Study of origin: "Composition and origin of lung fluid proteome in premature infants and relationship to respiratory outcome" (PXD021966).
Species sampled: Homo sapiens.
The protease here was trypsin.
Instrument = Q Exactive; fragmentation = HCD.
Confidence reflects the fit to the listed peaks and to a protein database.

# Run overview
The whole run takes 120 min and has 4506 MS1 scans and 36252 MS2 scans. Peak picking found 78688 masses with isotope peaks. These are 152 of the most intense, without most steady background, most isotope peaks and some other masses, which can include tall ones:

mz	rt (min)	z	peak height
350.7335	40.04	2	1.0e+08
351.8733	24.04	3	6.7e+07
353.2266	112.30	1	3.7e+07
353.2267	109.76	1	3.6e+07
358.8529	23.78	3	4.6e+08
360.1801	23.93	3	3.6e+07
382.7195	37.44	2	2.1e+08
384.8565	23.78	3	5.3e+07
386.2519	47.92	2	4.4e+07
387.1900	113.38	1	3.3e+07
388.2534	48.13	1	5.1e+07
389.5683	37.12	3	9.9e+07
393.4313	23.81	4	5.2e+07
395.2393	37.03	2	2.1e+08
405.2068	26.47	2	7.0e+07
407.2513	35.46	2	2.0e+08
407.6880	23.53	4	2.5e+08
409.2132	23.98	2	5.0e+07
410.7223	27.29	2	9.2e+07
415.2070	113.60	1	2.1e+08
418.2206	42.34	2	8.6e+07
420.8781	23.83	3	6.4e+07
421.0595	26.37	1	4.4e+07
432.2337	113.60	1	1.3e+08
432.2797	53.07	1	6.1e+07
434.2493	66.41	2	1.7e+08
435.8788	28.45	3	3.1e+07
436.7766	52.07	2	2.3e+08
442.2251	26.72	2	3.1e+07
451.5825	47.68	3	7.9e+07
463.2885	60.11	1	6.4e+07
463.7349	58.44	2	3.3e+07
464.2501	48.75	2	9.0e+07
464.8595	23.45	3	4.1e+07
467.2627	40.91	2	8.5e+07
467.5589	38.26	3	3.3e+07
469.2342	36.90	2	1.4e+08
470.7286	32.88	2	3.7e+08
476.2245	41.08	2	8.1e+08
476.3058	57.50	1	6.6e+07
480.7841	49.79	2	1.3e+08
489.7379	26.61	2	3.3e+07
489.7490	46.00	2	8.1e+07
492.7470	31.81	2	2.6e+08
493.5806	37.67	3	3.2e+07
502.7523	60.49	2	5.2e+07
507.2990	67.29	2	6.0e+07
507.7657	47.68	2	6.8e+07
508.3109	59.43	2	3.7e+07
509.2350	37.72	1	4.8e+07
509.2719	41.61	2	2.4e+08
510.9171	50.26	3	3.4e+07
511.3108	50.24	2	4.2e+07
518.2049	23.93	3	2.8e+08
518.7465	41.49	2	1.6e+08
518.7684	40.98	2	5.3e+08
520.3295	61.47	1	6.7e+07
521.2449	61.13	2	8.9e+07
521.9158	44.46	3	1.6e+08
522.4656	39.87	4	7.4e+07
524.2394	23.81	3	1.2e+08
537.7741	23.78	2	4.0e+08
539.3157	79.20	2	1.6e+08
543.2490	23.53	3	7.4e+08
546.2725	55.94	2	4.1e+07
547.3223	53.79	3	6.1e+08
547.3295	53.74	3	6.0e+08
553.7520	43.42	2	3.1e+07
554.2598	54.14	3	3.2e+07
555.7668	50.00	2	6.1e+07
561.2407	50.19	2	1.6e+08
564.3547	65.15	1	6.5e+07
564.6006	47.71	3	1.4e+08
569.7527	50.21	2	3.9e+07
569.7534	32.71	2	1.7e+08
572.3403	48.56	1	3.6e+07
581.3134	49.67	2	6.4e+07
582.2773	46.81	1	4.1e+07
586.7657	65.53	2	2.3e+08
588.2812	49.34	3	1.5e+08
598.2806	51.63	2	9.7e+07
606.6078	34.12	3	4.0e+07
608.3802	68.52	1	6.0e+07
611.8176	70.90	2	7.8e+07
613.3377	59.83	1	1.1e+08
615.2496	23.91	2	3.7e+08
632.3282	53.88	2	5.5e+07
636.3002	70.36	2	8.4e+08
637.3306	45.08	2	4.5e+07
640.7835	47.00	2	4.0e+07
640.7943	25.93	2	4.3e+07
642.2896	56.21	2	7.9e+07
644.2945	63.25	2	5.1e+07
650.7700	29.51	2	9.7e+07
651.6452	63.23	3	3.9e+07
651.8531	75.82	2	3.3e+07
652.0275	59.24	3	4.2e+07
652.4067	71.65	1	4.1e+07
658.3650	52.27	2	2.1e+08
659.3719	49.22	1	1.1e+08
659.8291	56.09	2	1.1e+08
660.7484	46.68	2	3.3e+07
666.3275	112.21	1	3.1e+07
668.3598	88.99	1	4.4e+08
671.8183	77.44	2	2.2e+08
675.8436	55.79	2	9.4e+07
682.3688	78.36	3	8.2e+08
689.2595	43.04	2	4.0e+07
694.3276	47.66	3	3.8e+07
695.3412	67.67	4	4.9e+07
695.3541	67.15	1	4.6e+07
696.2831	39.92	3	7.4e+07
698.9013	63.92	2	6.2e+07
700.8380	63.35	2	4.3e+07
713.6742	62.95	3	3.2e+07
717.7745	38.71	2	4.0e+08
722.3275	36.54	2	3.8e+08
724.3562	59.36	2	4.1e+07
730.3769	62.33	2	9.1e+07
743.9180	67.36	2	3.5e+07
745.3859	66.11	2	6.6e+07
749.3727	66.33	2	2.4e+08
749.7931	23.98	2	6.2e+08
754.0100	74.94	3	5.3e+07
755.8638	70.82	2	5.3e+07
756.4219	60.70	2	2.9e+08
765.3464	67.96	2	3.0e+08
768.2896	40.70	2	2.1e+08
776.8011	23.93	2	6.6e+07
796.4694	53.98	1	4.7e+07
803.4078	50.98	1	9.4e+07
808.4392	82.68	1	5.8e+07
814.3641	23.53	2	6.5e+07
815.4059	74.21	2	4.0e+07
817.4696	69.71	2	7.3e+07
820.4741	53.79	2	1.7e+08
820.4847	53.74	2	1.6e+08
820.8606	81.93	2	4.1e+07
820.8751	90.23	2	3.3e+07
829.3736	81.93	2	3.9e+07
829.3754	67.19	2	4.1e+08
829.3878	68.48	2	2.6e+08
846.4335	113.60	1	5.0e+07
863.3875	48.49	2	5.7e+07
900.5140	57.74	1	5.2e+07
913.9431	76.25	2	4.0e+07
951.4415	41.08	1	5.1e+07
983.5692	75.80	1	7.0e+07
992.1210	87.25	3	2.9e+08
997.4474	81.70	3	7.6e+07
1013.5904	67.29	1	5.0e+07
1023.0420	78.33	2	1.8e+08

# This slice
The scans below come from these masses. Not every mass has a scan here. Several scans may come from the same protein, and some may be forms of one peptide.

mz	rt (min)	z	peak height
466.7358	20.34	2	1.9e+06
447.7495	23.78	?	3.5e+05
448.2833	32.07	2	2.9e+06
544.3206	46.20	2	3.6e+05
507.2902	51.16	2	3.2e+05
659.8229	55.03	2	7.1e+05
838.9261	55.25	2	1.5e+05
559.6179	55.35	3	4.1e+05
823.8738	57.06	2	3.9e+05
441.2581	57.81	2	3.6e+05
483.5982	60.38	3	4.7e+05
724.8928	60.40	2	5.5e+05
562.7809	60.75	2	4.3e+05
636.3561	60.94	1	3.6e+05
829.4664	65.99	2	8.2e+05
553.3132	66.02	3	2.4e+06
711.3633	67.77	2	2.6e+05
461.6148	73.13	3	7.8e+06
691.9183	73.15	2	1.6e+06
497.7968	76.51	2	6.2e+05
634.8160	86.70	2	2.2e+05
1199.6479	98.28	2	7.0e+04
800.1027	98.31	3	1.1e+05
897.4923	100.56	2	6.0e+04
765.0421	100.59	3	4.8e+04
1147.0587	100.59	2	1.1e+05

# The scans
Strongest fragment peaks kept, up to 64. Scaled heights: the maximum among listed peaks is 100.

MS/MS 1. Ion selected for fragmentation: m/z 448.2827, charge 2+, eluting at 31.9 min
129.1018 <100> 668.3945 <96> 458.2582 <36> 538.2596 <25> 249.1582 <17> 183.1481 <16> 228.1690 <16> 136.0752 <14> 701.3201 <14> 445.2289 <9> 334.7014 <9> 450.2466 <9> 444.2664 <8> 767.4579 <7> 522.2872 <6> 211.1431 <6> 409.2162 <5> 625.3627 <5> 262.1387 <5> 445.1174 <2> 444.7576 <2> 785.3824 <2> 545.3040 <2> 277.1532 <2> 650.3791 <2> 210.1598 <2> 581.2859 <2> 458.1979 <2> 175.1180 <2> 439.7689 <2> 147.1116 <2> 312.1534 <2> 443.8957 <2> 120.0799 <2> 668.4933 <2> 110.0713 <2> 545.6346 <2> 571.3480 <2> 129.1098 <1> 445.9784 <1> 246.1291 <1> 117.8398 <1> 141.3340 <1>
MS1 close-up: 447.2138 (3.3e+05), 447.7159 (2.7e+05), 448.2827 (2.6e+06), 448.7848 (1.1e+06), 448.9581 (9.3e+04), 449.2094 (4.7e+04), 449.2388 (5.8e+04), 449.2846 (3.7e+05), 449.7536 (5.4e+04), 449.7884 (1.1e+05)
Assignment: KVPLPVDK, 0.99
From: Secretoglobin family 3A member 2 (SCGB3A2, Q96PL1)
Matched peaks: 129.1018 -> y1-18, 147.1116 -> y1, 210.1598 -> b2-18, 211.1431 -> b2-17, 228.1690 -> b2, 262.1387 -> y2, 312.1534 -> int(PVD), 334.7014 -> y6(2+), 439.7689 -> parent-17(2+), 458.2582 -> y4, 522.2872 -> int(PLPVD), 571.3480 -> y5, 650.3791 -> y6-18, 668.3945 -> y6, 767.4579 -> y7

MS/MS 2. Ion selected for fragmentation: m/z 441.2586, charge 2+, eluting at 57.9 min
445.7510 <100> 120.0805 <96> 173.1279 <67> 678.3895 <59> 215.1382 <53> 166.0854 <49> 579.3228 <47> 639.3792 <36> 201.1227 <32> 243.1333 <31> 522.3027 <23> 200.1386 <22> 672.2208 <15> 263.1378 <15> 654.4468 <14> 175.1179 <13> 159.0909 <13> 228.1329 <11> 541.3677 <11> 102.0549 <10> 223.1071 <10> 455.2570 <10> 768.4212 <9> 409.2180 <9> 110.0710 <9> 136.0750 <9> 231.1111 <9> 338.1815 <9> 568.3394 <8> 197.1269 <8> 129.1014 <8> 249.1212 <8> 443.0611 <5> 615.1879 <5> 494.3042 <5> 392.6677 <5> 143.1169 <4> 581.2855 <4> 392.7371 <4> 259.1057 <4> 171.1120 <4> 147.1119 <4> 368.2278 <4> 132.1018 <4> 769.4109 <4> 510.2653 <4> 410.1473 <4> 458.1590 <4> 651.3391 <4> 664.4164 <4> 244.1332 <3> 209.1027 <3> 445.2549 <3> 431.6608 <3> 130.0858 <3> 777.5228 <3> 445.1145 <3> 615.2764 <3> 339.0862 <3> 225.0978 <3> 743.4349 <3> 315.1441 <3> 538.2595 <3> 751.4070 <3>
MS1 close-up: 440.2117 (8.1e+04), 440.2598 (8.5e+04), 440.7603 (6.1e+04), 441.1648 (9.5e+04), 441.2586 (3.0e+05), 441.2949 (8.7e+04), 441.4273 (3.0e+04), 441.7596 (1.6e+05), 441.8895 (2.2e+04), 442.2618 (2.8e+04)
Assignment: LEALSHLV, 0.90
From: Secretoglobin family 3A member 2 (SCGB3A2, Q96PL1)
Matched peaks: 102.0549 -> imm(E), 110.0710 -> imm(H), 215.1382 -> a2, 228.1329 -> y4(2+), 243.1333 -> b2, 368.2278 -> y3, 455.2570 -> y4, 568.3394 -> y5, 639.3792 -> y6, 651.3391 -> b6, 768.4212 -> y7

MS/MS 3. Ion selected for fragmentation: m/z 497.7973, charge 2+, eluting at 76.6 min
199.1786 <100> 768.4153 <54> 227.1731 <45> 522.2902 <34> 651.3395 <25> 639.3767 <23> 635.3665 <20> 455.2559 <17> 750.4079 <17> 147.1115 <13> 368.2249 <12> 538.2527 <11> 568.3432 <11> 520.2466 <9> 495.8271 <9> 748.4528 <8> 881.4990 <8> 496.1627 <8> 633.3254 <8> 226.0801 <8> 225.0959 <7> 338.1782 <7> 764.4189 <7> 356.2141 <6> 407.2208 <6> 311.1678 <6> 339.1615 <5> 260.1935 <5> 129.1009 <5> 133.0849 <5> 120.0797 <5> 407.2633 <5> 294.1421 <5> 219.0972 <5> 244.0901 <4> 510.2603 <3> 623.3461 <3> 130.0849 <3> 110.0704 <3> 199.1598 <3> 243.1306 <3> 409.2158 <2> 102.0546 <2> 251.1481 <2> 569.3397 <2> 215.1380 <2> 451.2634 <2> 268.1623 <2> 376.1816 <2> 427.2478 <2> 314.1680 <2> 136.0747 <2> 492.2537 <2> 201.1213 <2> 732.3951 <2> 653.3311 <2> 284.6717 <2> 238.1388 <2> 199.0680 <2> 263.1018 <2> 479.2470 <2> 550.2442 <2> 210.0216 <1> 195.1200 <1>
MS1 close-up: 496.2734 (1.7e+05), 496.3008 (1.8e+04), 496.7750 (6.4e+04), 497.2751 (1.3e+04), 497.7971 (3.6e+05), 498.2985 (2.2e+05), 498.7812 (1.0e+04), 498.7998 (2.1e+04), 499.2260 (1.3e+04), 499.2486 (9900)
Compared with scan 2, this peptide measures about 113.08 Da heavier. Recurring here: that scan's y3, y4, y5, y6 and y7. Shifted by that mass, divided by the ion's charge: that scan's b2 to 356.2141 (b3 here), b6 to 764.4189 (b7 here), y4(2+) to 284.6717 (y5(2+) here).
Assignment: LLEALSHLV, 0.99
From: Secretoglobin family 3A member 2 (SCGB3A2, Q96PL1)
Matched peaks: 102.0546 -> imm(E), 110.0704 -> imm(H), 199.1786 -> a2, 201.1213 -> int(LS), 215.1380 -> int(LE-28), 225.0959 -> int(SH), 227.1731 -> b2, 243.1306 -> int(LE), 251.1481 -> int(HL), 284.6717 -> y5(2+), 314.1680 -> int(LEA), 338.1782 -> int(LSH), 356.2141 -> b3, 368.2249 -> y3, 409.2158 -> int(ALSH), 427.2478 -> b4, 451.2634 -> int(LSHL), 455.2559 -> y4, 568.3432 -> y5, 639.3767 -> y6, 750.4079 -> y7-18, 764.4189 -> b7, 768.4153 -> y7, 881.4990 -> y8
Likely co-fragmented peptide: ENLLDFIK/2 at m/z 496.27, with 147.1115 -> y1, 244.0901 -> b2, 260.1935 -> y2, 407.2633 -> y3, 522.2902 -> y4, 635.3665 -> y5, 748.4528 -> y6

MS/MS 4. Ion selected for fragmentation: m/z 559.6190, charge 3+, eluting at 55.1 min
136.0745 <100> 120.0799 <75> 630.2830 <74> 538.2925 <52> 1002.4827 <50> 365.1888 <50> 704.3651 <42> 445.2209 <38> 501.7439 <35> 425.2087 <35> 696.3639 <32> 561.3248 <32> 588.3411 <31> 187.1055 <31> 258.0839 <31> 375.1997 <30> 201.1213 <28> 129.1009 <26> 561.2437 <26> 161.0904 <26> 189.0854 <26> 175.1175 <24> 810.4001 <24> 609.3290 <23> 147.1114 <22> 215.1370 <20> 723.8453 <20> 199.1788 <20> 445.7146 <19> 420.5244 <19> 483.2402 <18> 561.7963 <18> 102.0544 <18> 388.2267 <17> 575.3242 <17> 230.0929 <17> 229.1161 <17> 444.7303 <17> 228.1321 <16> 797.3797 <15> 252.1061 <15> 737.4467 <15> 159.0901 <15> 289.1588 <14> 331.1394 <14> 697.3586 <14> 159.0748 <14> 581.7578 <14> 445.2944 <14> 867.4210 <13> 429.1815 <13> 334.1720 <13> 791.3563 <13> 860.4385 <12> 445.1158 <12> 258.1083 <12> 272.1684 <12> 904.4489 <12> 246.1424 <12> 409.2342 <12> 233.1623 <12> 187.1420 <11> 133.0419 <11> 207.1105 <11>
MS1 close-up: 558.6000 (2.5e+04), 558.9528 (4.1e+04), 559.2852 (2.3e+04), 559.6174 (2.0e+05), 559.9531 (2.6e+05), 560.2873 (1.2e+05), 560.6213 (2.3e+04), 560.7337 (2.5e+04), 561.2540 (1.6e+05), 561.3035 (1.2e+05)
Assignment: NHLPLEYNSALYSR, 0.99
From: Complement component C6 (C6, P13671)
Matched peaks: 102.0544 -> imm(E), 136.0745 -> imm(Y), 175.1175 -> y1, 252.1061 -> b2, 365.1888 -> b3, 425.2087 -> y3, 538.2925 -> y4, 575.3242 -> b5, 609.3290 -> y5, 696.3639 -> y6, 704.3651 -> b6, 810.4001 -> y7, 867.4210 -> b7

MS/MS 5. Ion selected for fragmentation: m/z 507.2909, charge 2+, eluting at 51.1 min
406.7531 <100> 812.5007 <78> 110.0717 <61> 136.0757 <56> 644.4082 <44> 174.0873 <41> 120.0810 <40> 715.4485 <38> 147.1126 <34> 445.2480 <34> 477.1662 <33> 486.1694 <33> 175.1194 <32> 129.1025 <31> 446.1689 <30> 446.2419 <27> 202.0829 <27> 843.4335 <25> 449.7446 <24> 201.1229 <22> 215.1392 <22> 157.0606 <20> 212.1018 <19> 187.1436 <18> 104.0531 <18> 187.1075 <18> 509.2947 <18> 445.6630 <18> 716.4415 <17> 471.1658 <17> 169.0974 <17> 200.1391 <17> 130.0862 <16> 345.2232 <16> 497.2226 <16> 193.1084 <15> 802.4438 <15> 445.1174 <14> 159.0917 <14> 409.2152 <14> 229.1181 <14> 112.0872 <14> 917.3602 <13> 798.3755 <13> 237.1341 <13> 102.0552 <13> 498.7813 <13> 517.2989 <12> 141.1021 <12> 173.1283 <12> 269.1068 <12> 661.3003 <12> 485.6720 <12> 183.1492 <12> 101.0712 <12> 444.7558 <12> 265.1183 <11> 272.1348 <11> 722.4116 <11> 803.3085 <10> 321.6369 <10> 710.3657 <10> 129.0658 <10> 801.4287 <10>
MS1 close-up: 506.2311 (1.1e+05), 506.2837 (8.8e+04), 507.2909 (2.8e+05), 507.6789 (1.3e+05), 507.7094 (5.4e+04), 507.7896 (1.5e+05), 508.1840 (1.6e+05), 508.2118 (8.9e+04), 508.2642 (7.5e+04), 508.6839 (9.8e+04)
Assignment: NSPASLVGLR, 0.99
From: Syntenin-1 (SDCBP, O00560)
Matched peaks: 112.0872 -> imm(R-17), 174.0873 -> a2, 175.1194 -> y1, 202.0829 -> b2, 345.2232 -> y3, 406.7531 -> y8(2+), 498.7813 -> parent-17(2+), 644.4082 -> y6, 715.4485 -> y7, 812.5007 -> y8

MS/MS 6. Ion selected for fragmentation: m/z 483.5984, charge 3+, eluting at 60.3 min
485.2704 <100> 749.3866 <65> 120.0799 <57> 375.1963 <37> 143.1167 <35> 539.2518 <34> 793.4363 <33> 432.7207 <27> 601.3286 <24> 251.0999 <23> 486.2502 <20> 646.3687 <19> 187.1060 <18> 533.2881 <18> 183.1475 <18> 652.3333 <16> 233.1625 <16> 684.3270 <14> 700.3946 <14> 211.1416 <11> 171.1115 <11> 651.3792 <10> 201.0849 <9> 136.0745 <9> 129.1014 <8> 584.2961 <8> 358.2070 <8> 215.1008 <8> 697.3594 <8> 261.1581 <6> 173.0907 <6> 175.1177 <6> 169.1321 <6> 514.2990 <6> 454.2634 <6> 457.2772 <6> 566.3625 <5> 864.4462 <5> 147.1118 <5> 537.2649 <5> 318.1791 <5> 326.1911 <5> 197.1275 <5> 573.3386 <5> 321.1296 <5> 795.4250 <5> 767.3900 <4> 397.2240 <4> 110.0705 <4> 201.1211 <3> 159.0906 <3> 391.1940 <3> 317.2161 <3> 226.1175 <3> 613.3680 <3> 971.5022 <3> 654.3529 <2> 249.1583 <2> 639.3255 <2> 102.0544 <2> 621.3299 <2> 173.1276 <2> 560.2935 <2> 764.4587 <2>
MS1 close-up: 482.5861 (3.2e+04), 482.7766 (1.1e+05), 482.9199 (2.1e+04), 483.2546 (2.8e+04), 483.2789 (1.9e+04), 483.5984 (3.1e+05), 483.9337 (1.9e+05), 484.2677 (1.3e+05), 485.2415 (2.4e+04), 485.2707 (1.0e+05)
Assignment: DKPIFVPLSNYR, 0.99
From: Napsin-A (NAPSA, O96009)
Matched peaks: 120.0799 -> imm(F), 136.0745 -> imm(Y), 175.1177 -> y1, 226.1175 -> b2-18, 358.2070 -> int(PIF), 375.1963 -> y6(2+), 454.2634 -> b4, 457.2772 -> int(PIFV), 539.2518 -> y4, 584.2961 -> b5-17, 601.3286 -> b5, 652.3333 -> y5, 700.3946 -> b6, 749.3866 -> y6

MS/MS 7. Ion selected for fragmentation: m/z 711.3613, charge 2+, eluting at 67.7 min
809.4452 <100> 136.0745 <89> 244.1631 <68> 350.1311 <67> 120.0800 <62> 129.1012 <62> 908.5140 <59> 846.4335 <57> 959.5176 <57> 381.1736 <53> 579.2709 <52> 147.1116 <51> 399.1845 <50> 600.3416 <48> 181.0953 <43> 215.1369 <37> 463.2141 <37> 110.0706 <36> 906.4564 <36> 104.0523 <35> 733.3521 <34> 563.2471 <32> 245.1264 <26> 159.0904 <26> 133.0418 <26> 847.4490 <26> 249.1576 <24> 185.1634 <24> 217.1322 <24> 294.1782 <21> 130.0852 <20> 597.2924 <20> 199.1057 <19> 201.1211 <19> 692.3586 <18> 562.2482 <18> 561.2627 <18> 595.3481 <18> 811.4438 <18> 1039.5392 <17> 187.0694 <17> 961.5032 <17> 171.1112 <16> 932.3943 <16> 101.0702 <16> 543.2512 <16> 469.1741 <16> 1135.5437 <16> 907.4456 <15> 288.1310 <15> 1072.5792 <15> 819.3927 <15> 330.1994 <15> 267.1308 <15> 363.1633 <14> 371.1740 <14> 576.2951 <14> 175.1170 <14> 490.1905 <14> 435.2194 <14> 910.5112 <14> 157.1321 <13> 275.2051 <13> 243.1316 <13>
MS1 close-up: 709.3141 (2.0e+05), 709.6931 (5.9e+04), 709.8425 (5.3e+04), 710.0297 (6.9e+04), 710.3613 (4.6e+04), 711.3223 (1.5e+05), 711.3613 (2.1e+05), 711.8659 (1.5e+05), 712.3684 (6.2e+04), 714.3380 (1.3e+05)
Assignment: GEYIILC[+57.0215]SEIPK, 0.99
From: Napsin-A (NAPSA, O96009)
Matched peaks: 129.1012 -> y1-18, 130.0852 -> y1-17, 133.0418 -> imm(C(cam)), 136.0745 -> imm(Y), 147.1116 -> y1, 187.0694 -> b2, 244.1631 -> y2, 350.1311 -> b3, 435.2194 -> a4, 463.2141 -> b4, 490.1905 -> int(LC[+57.0215]SE), 576.2951 -> b5, 733.3521 -> y6, 846.4335 -> y7, 959.5176 -> y8

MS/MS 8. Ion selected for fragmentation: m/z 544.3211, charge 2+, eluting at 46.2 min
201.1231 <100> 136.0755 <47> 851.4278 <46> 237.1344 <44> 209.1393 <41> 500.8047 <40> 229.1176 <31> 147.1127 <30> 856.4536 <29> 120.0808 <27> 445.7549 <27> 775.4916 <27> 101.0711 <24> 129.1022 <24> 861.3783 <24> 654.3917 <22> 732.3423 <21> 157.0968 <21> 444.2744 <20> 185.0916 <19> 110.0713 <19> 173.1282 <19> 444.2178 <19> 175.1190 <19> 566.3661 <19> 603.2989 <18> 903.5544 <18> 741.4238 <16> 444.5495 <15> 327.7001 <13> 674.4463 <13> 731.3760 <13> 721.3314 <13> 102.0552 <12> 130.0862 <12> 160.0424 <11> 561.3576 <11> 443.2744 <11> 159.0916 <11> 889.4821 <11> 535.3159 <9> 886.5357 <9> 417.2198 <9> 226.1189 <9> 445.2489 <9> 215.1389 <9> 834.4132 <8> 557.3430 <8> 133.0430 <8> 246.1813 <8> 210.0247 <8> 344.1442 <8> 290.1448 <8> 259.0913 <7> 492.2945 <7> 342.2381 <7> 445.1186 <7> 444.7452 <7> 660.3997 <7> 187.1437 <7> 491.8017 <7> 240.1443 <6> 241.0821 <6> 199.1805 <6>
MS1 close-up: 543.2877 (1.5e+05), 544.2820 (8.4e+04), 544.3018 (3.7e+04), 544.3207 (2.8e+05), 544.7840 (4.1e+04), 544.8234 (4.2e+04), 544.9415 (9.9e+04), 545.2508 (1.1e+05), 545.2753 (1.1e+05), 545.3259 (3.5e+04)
Assignment: SPQTLTTIVK, 0.99
From: Grancalcin (GCA, P28676)
Matched peaks: 101.0711 -> imm(Q), 129.1022 -> y1-18, 130.0862 -> y1-17, 147.1127 -> y1, 157.0968 -> a2, 185.0916 -> b2, 246.1813 -> y2, 342.2381 -> y3-17, 443.2744 -> y8-18(2+), 491.8017 -> y9-18(2+), 492.2945 -> y9-17(2+), 500.8047 -> y9(2+), 535.3159 -> parent-18(2+), 561.3576 -> y5, 674.4463 -> y6, 775.4916 -> y7, 903.5544 -> y8

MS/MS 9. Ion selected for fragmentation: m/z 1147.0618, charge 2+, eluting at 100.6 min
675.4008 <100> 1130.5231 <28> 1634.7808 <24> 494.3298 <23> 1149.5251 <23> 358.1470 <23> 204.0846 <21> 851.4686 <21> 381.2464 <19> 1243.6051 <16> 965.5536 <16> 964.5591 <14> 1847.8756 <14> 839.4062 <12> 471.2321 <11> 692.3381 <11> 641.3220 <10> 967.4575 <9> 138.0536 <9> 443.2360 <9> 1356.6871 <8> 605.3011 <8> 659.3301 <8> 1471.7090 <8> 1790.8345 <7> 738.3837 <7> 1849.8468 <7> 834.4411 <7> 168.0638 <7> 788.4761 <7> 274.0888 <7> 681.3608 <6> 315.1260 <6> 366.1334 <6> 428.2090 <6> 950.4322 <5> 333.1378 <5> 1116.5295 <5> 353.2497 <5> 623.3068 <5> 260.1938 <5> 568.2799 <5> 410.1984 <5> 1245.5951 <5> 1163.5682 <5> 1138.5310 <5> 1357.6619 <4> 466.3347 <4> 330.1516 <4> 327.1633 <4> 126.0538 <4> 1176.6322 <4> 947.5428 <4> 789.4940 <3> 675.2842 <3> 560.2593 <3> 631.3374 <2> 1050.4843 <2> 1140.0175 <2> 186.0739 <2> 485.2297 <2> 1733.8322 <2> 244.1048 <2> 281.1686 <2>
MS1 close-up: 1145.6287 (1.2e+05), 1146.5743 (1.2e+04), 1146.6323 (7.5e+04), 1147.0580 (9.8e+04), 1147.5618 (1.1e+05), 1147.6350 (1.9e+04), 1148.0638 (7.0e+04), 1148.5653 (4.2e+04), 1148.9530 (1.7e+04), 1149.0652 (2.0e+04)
Assignment: TSGSLGGVYDLLYQFSSEELK, 0.99
From: Complement component C6 (C6, P13671)
Matched peaks: 260.1938 -> y2, 315.1260 -> b4-18, 333.1378 -> b4, 428.2090 -> b5-18, 485.2297 -> b6-18, 560.2593 -> b7, 605.3011 -> y5, 631.3374 -> a8, 641.3220 -> b8-18, 659.3301 -> b8, 692.3381 -> y6, 839.4062 -> y7, 950.4322 -> y8-17, 967.4575 -> y8, 1050.4843 -> b11, 1130.5231 -> y9, 1138.5310 -> parent-17(2+), 1163.5682 -> b12, 1243.6051 -> y10, 1356.6871 -> y11, 1471.7090 -> y12, 1634.7808 -> y13, 1733.8322 -> y14, 1790.8345 -> y15, 1847.8756 -> y16

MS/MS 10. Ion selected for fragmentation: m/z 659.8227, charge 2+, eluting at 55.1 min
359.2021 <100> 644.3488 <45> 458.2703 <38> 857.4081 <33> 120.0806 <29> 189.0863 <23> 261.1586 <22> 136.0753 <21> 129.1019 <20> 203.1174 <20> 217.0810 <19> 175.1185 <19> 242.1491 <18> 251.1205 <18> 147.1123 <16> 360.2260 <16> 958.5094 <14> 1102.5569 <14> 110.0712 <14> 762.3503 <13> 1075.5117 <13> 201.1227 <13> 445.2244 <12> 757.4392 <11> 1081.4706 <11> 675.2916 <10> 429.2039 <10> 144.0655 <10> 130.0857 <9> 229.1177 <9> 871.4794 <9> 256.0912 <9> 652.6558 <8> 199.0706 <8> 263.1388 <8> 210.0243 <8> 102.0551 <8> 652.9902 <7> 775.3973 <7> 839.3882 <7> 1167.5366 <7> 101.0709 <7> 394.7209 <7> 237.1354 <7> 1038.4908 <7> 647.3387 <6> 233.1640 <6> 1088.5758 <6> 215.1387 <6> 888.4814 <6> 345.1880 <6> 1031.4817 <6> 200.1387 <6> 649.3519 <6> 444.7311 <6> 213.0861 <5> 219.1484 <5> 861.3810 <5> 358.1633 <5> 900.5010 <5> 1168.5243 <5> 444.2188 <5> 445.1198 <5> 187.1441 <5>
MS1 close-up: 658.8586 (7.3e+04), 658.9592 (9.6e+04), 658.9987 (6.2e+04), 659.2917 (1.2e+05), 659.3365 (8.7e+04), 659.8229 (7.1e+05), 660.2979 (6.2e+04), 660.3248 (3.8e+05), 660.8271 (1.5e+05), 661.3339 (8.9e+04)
Assignment: DTGSSNLWVPSR, 0.99
From: Napsin-A (NAPSA, O96009)
Matched peaks: 175.1185 -> y1, 189.0863 -> a2, 199.0706 -> b2-18, 217.0810 -> b2, 256.0912 -> b3-18, 359.2021 -> y3, 458.2703 -> y4, 644.3488 -> y5, 675.2916 -> b7, 757.4392 -> y6, 871.4794 -> y7, 958.5094 -> y8, 1102.5569 -> y10

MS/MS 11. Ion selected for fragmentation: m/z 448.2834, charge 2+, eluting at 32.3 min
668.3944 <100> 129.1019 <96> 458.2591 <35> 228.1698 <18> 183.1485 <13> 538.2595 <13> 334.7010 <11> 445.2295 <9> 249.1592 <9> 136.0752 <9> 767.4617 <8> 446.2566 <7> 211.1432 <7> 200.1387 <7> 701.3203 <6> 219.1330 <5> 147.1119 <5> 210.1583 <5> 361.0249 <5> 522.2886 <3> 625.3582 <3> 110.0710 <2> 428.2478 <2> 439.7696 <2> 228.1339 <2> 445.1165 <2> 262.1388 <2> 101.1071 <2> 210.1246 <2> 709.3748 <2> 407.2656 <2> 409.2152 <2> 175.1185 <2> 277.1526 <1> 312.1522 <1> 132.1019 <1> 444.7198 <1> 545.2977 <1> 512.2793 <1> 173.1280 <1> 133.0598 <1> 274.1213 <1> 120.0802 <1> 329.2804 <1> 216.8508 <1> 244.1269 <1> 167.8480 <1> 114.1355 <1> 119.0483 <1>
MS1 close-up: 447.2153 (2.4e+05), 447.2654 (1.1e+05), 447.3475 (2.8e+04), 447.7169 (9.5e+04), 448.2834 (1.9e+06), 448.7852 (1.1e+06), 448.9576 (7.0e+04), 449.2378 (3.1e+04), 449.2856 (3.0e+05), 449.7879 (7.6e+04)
The same precursor as scan 1 and at about the same time. Shared peaks include that scan's b2, y1, y2, y4, y6, y6(2+) and y7.
Assignment: KVPLPVDK, 0.98
From: Secretoglobin family 3A member 2 (SCGB3A2, Q96PL1)
Matched peaks: 101.1071 -> a1, 129.1019 -> y1-18, 147.1119 -> y1, 210.1583 -> b2-18, 211.1432 -> b2-17, 228.1698 -> b2, 244.1269 -> y2-18, 262.1388 -> y2, 312.1522 -> int(PVD), 334.7010 -> y6(2+), 407.2656 -> int(VPLP), 439.7696 -> parent-17(2+), 458.2591 -> y4, 522.2886 -> int(PLPVD), 668.3944 -> y6, 767.4617 -> y7

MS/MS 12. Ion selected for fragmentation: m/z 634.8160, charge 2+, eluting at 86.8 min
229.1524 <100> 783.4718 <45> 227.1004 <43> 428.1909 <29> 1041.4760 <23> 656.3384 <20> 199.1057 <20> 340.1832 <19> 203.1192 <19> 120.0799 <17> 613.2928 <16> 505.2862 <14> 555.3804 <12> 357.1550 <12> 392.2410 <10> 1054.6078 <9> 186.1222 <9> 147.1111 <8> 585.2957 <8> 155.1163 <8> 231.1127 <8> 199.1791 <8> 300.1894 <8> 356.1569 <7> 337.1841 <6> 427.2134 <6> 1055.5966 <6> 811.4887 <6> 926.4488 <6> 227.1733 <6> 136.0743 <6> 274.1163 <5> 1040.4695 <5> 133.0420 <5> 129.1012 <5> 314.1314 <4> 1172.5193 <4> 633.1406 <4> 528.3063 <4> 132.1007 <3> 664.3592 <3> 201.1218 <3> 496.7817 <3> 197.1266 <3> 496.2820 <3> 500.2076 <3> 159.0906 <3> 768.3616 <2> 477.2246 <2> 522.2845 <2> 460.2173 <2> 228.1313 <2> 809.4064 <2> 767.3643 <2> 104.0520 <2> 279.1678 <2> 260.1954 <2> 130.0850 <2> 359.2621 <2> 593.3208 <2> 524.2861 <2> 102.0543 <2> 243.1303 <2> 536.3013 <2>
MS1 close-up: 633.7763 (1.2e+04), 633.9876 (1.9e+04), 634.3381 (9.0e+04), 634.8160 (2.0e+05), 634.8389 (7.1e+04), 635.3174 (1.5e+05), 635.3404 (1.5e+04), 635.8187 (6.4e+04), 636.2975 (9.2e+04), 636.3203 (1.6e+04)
Assignment: WSPELPVC[+57.0215]API, 0.99
From: Beta-2-glycoprotein 1 (APOH, P02749)
Matched peaks: 102.0543 -> imm(E), 132.1007 -> y1, 133.0420 -> imm(C(cam)), 159.0906 -> imm(W), 229.1524 -> y2, 274.1163 -> b2, 300.1894 -> y3, 314.1314 -> int(SPE), 340.1832 -> int(PEL), 357.1550 -> int(PVC[+57.0215]), 427.2134 -> int(SPEL), 428.1909 -> int(PVC[+57.0215]A), 460.2173 -> y4, 500.2076 -> b4, 536.3013 -> int(PELPV), 585.2957 -> a5, 613.2928 -> b5, 656.3384 -> y6, 809.4064 -> b7, 1040.4695 -> b9

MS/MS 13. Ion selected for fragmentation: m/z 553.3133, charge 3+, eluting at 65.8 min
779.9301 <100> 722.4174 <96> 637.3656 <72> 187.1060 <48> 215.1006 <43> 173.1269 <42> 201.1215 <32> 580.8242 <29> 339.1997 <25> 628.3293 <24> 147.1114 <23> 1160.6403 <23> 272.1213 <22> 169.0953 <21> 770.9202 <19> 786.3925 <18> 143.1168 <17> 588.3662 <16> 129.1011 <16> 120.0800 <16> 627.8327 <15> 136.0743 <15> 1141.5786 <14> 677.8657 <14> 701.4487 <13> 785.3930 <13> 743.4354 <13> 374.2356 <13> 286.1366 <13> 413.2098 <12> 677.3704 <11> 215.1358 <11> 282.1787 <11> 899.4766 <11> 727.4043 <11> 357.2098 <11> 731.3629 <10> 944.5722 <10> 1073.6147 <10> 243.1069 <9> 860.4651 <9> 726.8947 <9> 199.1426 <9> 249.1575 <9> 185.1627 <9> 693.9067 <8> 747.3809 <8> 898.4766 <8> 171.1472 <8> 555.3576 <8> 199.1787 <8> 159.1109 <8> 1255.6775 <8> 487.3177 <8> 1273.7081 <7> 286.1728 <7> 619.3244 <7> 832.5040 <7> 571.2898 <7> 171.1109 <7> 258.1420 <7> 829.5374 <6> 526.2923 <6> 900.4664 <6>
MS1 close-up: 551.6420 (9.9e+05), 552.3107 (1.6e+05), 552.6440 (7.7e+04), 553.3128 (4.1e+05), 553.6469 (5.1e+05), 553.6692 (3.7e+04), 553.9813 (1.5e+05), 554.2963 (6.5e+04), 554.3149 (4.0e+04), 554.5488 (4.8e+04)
Assignment: VDGILSEDKLTIGGIK, 0.99
From: Napsin-A (NAPSA, O96009)
Matched peaks: 129.1011 -> y1-18, 143.1168 -> int(GI-28), 147.1114 -> y1, 159.1109 -> y3(2+), 171.1109 -> int(GI), 173.1269 -> int(LS-28), 187.1060 -> a2, 201.1215 -> int(LS), 215.1006 -> b2, 215.1358 -> int(LT), 272.1213 -> b3, 286.1366 -> int(DGI), 286.1728 -> y6-17(2+), 357.2098 -> y4-17, 374.2356 -> y4, 487.3177 -> y5, 580.8242 -> y11(2+), 588.3662 -> y6, 637.3656 -> y12(2+), 693.9067 -> y13(2+), 701.4487 -> y7, 722.4174 -> y14(2+), 770.9202 -> y15-18(2+), 779.9301 -> y15(2+), 829.5374 -> y8, 944.5722 -> y9, 1073.6147 -> y10, 1160.6403 -> y11

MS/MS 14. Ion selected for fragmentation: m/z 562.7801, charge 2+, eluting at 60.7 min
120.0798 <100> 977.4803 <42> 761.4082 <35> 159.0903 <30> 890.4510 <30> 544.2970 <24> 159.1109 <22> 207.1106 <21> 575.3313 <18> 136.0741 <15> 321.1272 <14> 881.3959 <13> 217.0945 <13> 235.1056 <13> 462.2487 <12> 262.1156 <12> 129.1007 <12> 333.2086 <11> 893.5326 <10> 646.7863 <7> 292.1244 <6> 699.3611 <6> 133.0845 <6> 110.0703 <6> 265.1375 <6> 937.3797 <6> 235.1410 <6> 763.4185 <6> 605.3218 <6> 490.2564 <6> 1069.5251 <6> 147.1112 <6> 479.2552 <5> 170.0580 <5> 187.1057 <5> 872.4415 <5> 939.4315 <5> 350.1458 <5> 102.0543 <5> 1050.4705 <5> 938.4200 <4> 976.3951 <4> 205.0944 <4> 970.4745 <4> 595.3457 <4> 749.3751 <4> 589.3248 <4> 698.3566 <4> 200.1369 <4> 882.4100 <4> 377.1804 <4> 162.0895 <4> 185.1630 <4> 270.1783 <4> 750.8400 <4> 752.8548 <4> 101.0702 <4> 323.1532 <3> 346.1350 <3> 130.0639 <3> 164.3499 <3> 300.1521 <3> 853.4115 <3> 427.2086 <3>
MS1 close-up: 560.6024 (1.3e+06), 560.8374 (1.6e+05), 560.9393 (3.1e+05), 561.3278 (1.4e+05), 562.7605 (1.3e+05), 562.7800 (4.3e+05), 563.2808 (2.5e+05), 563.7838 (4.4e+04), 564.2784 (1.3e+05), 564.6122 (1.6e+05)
Assignment: FSEWLESVK, 0.99
From: Complement component C6 (C6, P13671)
Matched peaks: 102.0543 -> imm(E), 120.0798 -> imm(F), 129.1007 -> y1-18, 147.1112 -> y1, 159.0903 -> imm(W), 159.1109 -> int(SV-28), 187.1057 -> int(SV), 207.1106 -> a2, 217.0945 -> b2-18, 235.1056 -> b2, 333.2086 -> y3, 346.1350 -> b3-18, 462.2487 -> y4, 575.3313 -> y5, 761.4082 -> y6, 872.4415 -> y7-18, 890.4510 -> y7, 977.4803 -> y8

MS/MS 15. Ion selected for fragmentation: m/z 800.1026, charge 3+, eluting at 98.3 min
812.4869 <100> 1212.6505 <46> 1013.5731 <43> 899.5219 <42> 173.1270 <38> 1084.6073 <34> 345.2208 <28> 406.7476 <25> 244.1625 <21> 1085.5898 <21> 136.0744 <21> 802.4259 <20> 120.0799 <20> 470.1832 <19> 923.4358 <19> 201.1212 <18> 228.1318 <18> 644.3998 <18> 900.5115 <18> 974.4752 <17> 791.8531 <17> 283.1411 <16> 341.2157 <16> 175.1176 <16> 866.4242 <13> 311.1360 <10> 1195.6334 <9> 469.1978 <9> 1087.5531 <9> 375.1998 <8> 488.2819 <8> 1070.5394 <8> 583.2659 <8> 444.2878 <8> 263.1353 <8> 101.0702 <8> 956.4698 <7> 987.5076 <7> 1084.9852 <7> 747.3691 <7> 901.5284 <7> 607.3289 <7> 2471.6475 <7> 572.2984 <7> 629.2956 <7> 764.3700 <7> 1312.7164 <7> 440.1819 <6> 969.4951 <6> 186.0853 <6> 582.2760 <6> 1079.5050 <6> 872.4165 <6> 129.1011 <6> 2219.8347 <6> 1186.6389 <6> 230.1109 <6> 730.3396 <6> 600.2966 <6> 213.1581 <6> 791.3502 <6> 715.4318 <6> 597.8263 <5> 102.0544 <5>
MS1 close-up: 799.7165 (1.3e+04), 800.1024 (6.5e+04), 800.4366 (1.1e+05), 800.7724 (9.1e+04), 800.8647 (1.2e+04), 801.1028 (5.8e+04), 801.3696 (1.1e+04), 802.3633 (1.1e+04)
Compared with scan 5, this peptide measures about 1384.72 Da heavier. Shared peaks include scan 5's y1, y3, y6, y7, y8 and y8(2+).
Assignment: SIDNGIFVQLVQANSPASLVGLR, 0.99
From: Syntenin-1 (SDCBP, O00560)
Matched peaks: 101.0702 -> imm(Q), 120.0799 -> imm(F), 173.1270 -> a2, 175.1176 -> y1, 186.0853 -> int(AN), 201.1212 -> b2, 213.1581 -> int(LV), 228.1318 -> int(VQ), 341.2157 -> int(VQL), 345.2208 -> y3, 375.1998 -> int(FVQ), 406.7476 -> y8(2+), 444.2878 -> y4, 469.1978 -> b5-18, 470.1832 -> b5-17, 488.2819 -> int(IFVQ), 572.2984 -> a6, 582.2760 -> b6-18, 583.2659 -> b6-17, 597.8263 -> y12-18(2+), 600.2966 -> b6, 644.3998 -> y6, 715.4318 -> y7, 730.3396 -> b7-17, 747.3691 -> b7, 812.4869 -> y8, 899.5219 -> y9, 956.4698 -> b9-18, 974.4752 -> b9, 1013.5731 -> y10, 1070.5394 -> b10-17, 1084.6073 -> y11, 1087.5531 -> b10, 1186.6389 -> b11, 1195.6334 -> y12-17, 1212.6505 -> y12

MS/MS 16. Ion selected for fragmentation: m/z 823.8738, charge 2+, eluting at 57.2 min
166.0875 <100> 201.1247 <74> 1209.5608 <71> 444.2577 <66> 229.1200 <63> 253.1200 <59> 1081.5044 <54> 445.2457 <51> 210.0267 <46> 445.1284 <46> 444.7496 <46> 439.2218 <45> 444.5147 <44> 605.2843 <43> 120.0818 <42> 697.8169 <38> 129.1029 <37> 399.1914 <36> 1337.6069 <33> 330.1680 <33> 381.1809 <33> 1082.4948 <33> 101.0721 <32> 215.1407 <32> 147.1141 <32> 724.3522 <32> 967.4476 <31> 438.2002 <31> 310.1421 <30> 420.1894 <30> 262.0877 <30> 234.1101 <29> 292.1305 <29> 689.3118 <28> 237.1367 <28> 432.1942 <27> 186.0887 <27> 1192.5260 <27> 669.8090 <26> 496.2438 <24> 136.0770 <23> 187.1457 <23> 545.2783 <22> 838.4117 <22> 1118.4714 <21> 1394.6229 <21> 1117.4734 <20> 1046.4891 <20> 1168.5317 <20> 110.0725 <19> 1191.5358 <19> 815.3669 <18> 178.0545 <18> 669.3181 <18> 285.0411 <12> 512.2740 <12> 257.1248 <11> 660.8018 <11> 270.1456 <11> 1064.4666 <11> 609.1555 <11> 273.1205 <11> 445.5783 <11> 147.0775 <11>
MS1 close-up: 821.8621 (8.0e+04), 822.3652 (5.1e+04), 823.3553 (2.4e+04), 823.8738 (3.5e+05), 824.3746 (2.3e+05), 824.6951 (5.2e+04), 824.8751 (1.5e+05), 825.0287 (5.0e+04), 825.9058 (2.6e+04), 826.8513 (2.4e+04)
Assignment: DLTSLGHNENQQGSF, 0.99
From: Complement component C6 (C6, P13671)
Matched peaks: 101.0721 -> imm(Q), 110.0725 -> imm(H), 120.0818 -> imm(F), 166.0875 -> y1, 186.0887 -> int(QG), 187.1457 -> int(LT-28), 201.1247 -> a2, 215.1407 -> int(LT), 229.1200 -> b2, 253.1200 -> y2, 257.1248 -> int(QQ), 273.1205 -> int(QGS), 292.1305 -> y3-18, 310.1421 -> y3, 330.1680 -> b3, 399.1914 -> b4-18, 420.1894 -> y4-18, 438.2002 -> y4, 512.2740 -> b5-18, 605.2843 -> b11(2+), 660.8018 -> b12-17(2+), 669.3181 -> b12(2+), 689.3118 -> b13-17(2+), 697.8169 -> b13(2+), 815.3669 -> parent-17(2+), 838.4117 -> b8, 967.4476 -> b9, 1064.4666 -> b10-17, 1081.5044 -> b10, 1117.4734 -> y10, 1118.4714 -> y10 M+1, 1191.5358 -> b11-18, 1192.5260 -> b11-17, 1209.5608 -> b11, 1337.6069 -> b12, 1394.6229 -> b13

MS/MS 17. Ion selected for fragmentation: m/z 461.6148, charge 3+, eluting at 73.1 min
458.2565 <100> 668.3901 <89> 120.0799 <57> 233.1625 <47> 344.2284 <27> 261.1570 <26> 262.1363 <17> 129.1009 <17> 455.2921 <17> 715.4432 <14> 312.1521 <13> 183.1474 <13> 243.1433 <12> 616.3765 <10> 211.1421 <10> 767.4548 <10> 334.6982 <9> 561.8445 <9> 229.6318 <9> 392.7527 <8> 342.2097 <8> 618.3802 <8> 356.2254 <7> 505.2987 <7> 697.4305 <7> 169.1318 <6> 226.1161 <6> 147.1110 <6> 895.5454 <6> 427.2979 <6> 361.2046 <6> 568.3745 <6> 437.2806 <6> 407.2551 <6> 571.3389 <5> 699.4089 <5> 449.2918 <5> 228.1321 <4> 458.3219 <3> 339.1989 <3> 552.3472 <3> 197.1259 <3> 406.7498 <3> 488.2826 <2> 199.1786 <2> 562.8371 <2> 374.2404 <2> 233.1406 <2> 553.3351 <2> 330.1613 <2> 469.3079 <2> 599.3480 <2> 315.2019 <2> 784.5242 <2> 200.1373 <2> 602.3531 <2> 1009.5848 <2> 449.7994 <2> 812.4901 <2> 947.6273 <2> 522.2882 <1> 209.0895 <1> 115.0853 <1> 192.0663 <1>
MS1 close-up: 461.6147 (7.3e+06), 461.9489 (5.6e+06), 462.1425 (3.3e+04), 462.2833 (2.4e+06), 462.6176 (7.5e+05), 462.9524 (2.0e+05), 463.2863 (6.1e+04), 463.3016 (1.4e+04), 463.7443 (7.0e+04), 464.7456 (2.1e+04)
Relative to scan 11, the neutral mass is about 487.27 Da heavier. The peaks in common include that scan's y1, y2, y4, y6, y6(2+) and y7. Shifted by that mass: that scan's b2 to 715.4432 (b6 here).
Assignment: FLINKVPLPVDK, 0.99
From: Secretoglobin family 3A member 2 (SCGB3A2, Q96PL1)
Matched peaks: 120.0799 -> imm(F), 129.1009 -> y1-18, 147.1110 -> y1, 169.1318 -> int(VP-28), 183.1474 -> int(PL-28), 197.1259 -> int(VP), 200.1373 -> int(IN-28), 211.1421 -> int(PL), 228.1321 -> int(IN), 229.6318 -> y4(2+), 233.1625 -> a2, 243.1433 -> b2-18, 261.1570 -> b2, 262.1363 -> y2, 312.1521 -> int(PVD), 334.6982 -> y6(2+), 342.2097 -> int(NKV), 356.2254 -> b3-18, 361.2046 -> y3, 374.2404 -> b3, 406.7498 -> b7(2+), 455.2921 -> int(INKV), 458.2565 -> y4, 469.3079 -> int(LINK), 488.2826 -> b4, 505.2987 -> y9(2+), 522.2882 -> int(PLPVD), 552.3472 -> b10-18(2+), 553.3351 -> y5-18, 561.8445 -> y10(2+), 571.3389 -> y5, 599.3480 -> b5-17, 616.3765 -> b5, 618.3802 -> y11(2+), 668.3901 -> y6, 697.4305 -> b6-18, 715.4432 -> b6, 767.4548 -> y7, 812.4901 -> b7, 895.5454 -> y8, 1009.5848 -> y9

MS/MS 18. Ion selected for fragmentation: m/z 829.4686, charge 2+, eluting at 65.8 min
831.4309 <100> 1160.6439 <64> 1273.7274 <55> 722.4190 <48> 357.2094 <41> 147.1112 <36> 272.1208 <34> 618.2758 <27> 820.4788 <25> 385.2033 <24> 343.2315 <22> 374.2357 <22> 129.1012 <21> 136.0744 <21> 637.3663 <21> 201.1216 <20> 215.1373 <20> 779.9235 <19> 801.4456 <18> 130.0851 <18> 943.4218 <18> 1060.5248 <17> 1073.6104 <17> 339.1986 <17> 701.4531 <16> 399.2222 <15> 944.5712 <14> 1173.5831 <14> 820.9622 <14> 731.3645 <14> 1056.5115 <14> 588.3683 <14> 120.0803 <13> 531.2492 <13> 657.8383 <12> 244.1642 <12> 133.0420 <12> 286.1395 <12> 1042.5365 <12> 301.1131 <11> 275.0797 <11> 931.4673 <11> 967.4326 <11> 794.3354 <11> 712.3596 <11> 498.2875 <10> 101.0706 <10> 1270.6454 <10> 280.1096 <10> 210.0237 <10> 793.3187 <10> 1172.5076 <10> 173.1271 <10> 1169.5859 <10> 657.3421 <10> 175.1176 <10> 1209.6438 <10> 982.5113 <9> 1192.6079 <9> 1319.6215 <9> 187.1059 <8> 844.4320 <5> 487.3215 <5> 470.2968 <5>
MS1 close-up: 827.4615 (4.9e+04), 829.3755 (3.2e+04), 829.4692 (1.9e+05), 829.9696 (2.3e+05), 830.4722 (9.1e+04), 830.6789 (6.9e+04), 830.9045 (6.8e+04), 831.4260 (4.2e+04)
Same neutral mass as scan 13, in a different charge state and at about the same time. The peaks in common include that scan's y6, y7, y9, y10, y11, y12(2+), y14(2+) and y15(2+).
Assignment: VDGILSEDKLTIGGIK, 0.99
From: Napsin-A (NAPSA, O96009)
Matched peaks: 129.1012 -> y1-18, 130.0851 -> y1-17, 147.1112 -> y1, 173.1271 -> int(LS-28), 187.1059 -> a2, 201.1216 -> int(LS), 215.1373 -> int(LT), 272.1208 -> b3, 286.1395 -> int(DGI), 343.2315 -> int(KLT), 357.2094 -> y4-17, 374.2357 -> y4, 385.2033 -> b4, 399.2222 -> int(DGIL), 470.2968 -> y5-17, 487.3215 -> y5, 498.2875 -> b5, 588.3683 -> y6, 637.3663 -> y12(2+), 701.4531 -> y7, 722.4190 -> y14(2+), 779.9235 -> y15(2+), 820.9622 -> parent-17(2+), 944.5712 -> y9, 1073.6104 -> y10, 1160.6439 -> y11, 1273.7274 -> y12

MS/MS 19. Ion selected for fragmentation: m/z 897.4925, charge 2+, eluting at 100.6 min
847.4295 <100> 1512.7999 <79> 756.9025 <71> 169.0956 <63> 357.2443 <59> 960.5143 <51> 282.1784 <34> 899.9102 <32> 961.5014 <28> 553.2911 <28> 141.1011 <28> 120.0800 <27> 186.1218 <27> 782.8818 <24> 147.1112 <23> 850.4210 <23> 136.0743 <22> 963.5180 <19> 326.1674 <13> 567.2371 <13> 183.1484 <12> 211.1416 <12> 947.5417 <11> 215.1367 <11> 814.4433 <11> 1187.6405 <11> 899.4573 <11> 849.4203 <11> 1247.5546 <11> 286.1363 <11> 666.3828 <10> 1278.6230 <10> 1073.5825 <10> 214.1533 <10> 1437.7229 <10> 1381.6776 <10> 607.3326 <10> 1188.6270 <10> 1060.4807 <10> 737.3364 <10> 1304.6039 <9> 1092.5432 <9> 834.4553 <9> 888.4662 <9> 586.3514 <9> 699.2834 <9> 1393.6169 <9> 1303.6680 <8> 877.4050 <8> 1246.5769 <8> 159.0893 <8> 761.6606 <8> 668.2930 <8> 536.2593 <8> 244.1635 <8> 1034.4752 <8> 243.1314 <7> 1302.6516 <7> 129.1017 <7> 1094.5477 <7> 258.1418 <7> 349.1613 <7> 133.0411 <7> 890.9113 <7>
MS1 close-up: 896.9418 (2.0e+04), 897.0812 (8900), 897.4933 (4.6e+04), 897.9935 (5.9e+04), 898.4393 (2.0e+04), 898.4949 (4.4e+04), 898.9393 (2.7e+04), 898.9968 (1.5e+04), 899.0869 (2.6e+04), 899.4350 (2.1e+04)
Assignment: APLPLDNILPFMDPLK, 0.99
From: Secretoglobin family 3A member 2 (SCGB3A2, Q96PL1)
Matched peaks: 120.0800 -> imm(F), 129.1017 -> y1-18, 141.1011 -> a2, 147.1112 -> y1, 169.0956 -> b2, 183.1484 -> int(PL-28), 211.1416 -> int(PL), 282.1784 -> b3, 326.1674 -> int(PLD), 357.2443 -> y3, 553.2911 -> int(PLDNI), 607.3326 -> b6, 756.9025 -> y13(2+), 834.4553 -> b8, 847.4295 -> y7, 947.5417 -> b9, 960.5143 -> y8, 1187.6405 -> y10, 1302.6516 -> y11, 1437.7229 -> b13, 1512.7999 -> y13

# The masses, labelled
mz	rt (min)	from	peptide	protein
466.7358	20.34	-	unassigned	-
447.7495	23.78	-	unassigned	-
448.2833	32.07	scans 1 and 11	KVPLPVDK	SCGB3A2
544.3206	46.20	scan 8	SPQTLTTIVK	GCA
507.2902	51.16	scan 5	NSPASLVGLR	SDCBP
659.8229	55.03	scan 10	DTGSSNLWVPSR	NAPSA
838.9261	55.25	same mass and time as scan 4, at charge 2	NHLPLEYNSALYSR	C6
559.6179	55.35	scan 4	NHLPLEYNSALYSR	C6
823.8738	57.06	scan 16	DLTSLGHNENQQGSF	C6
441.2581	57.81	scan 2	LEALSHLV	SCGB3A2
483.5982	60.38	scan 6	DKPIFVPLSNYR	NAPSA
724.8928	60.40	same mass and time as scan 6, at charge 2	DKPIFVPLSNYR	NAPSA
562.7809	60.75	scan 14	FSEWLESVK	C6
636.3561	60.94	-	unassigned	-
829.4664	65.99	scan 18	VDGILSEDKLTIGGIK	NAPSA
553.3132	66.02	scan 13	VDGILSEDKLTIGGIK	NAPSA
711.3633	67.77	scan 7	GEYIILC[+57.0215]SEIPK	NAPSA
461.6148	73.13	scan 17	FLINKVPLPVDK	SCGB3A2
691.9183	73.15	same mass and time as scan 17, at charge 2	FLINKVPLPVDK	SCGB3A2
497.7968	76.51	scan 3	LLEALSHLV	SCGB3A2
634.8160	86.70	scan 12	WSPELPVC[+57.0215]API	APOH
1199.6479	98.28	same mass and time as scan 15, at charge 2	SIDNGIFVQLVQANSPASLVGLR	SDCBP
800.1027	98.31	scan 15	SIDNGIFVQLVQANSPASLVGLR	SDCBP
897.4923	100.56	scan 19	APLPLDNILPFMDPLK	SCGB3A2
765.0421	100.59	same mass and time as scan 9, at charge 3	TSGSLGGVYDLLYQFSSEELK	C6
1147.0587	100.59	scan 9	TSGSLGGVYDLLYQFSSEELK	C6

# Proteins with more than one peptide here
- Scans 1, 2, 3, 11, 17 and 19: 5 peptides of Secretoglobin family 3A member 2 (SCGB3A2, Q96PL1). These scans cover residues 22-33, 35-50 and 85-93 of its 93 residues.
- Scans 4, 9, 14 and 16: 4 peptides of Complement component C6 (C6, P13671). These scans cover residues 257-271, 343-356, 367-387 and 469-477 of its 934 residues.
- Scans 5 and 15: 2 peptides of Syntenin-1 (SDCBP, O00560). These scans cover residues 131-153 of its 298 residues.
- Scans 6, 7, 10, 13 and 18: 4 peptides of Napsin-A (NAPSA, O96009). These scans cover residues 63-74, 96-107, 146-161 and 311-322 of its 420 residues.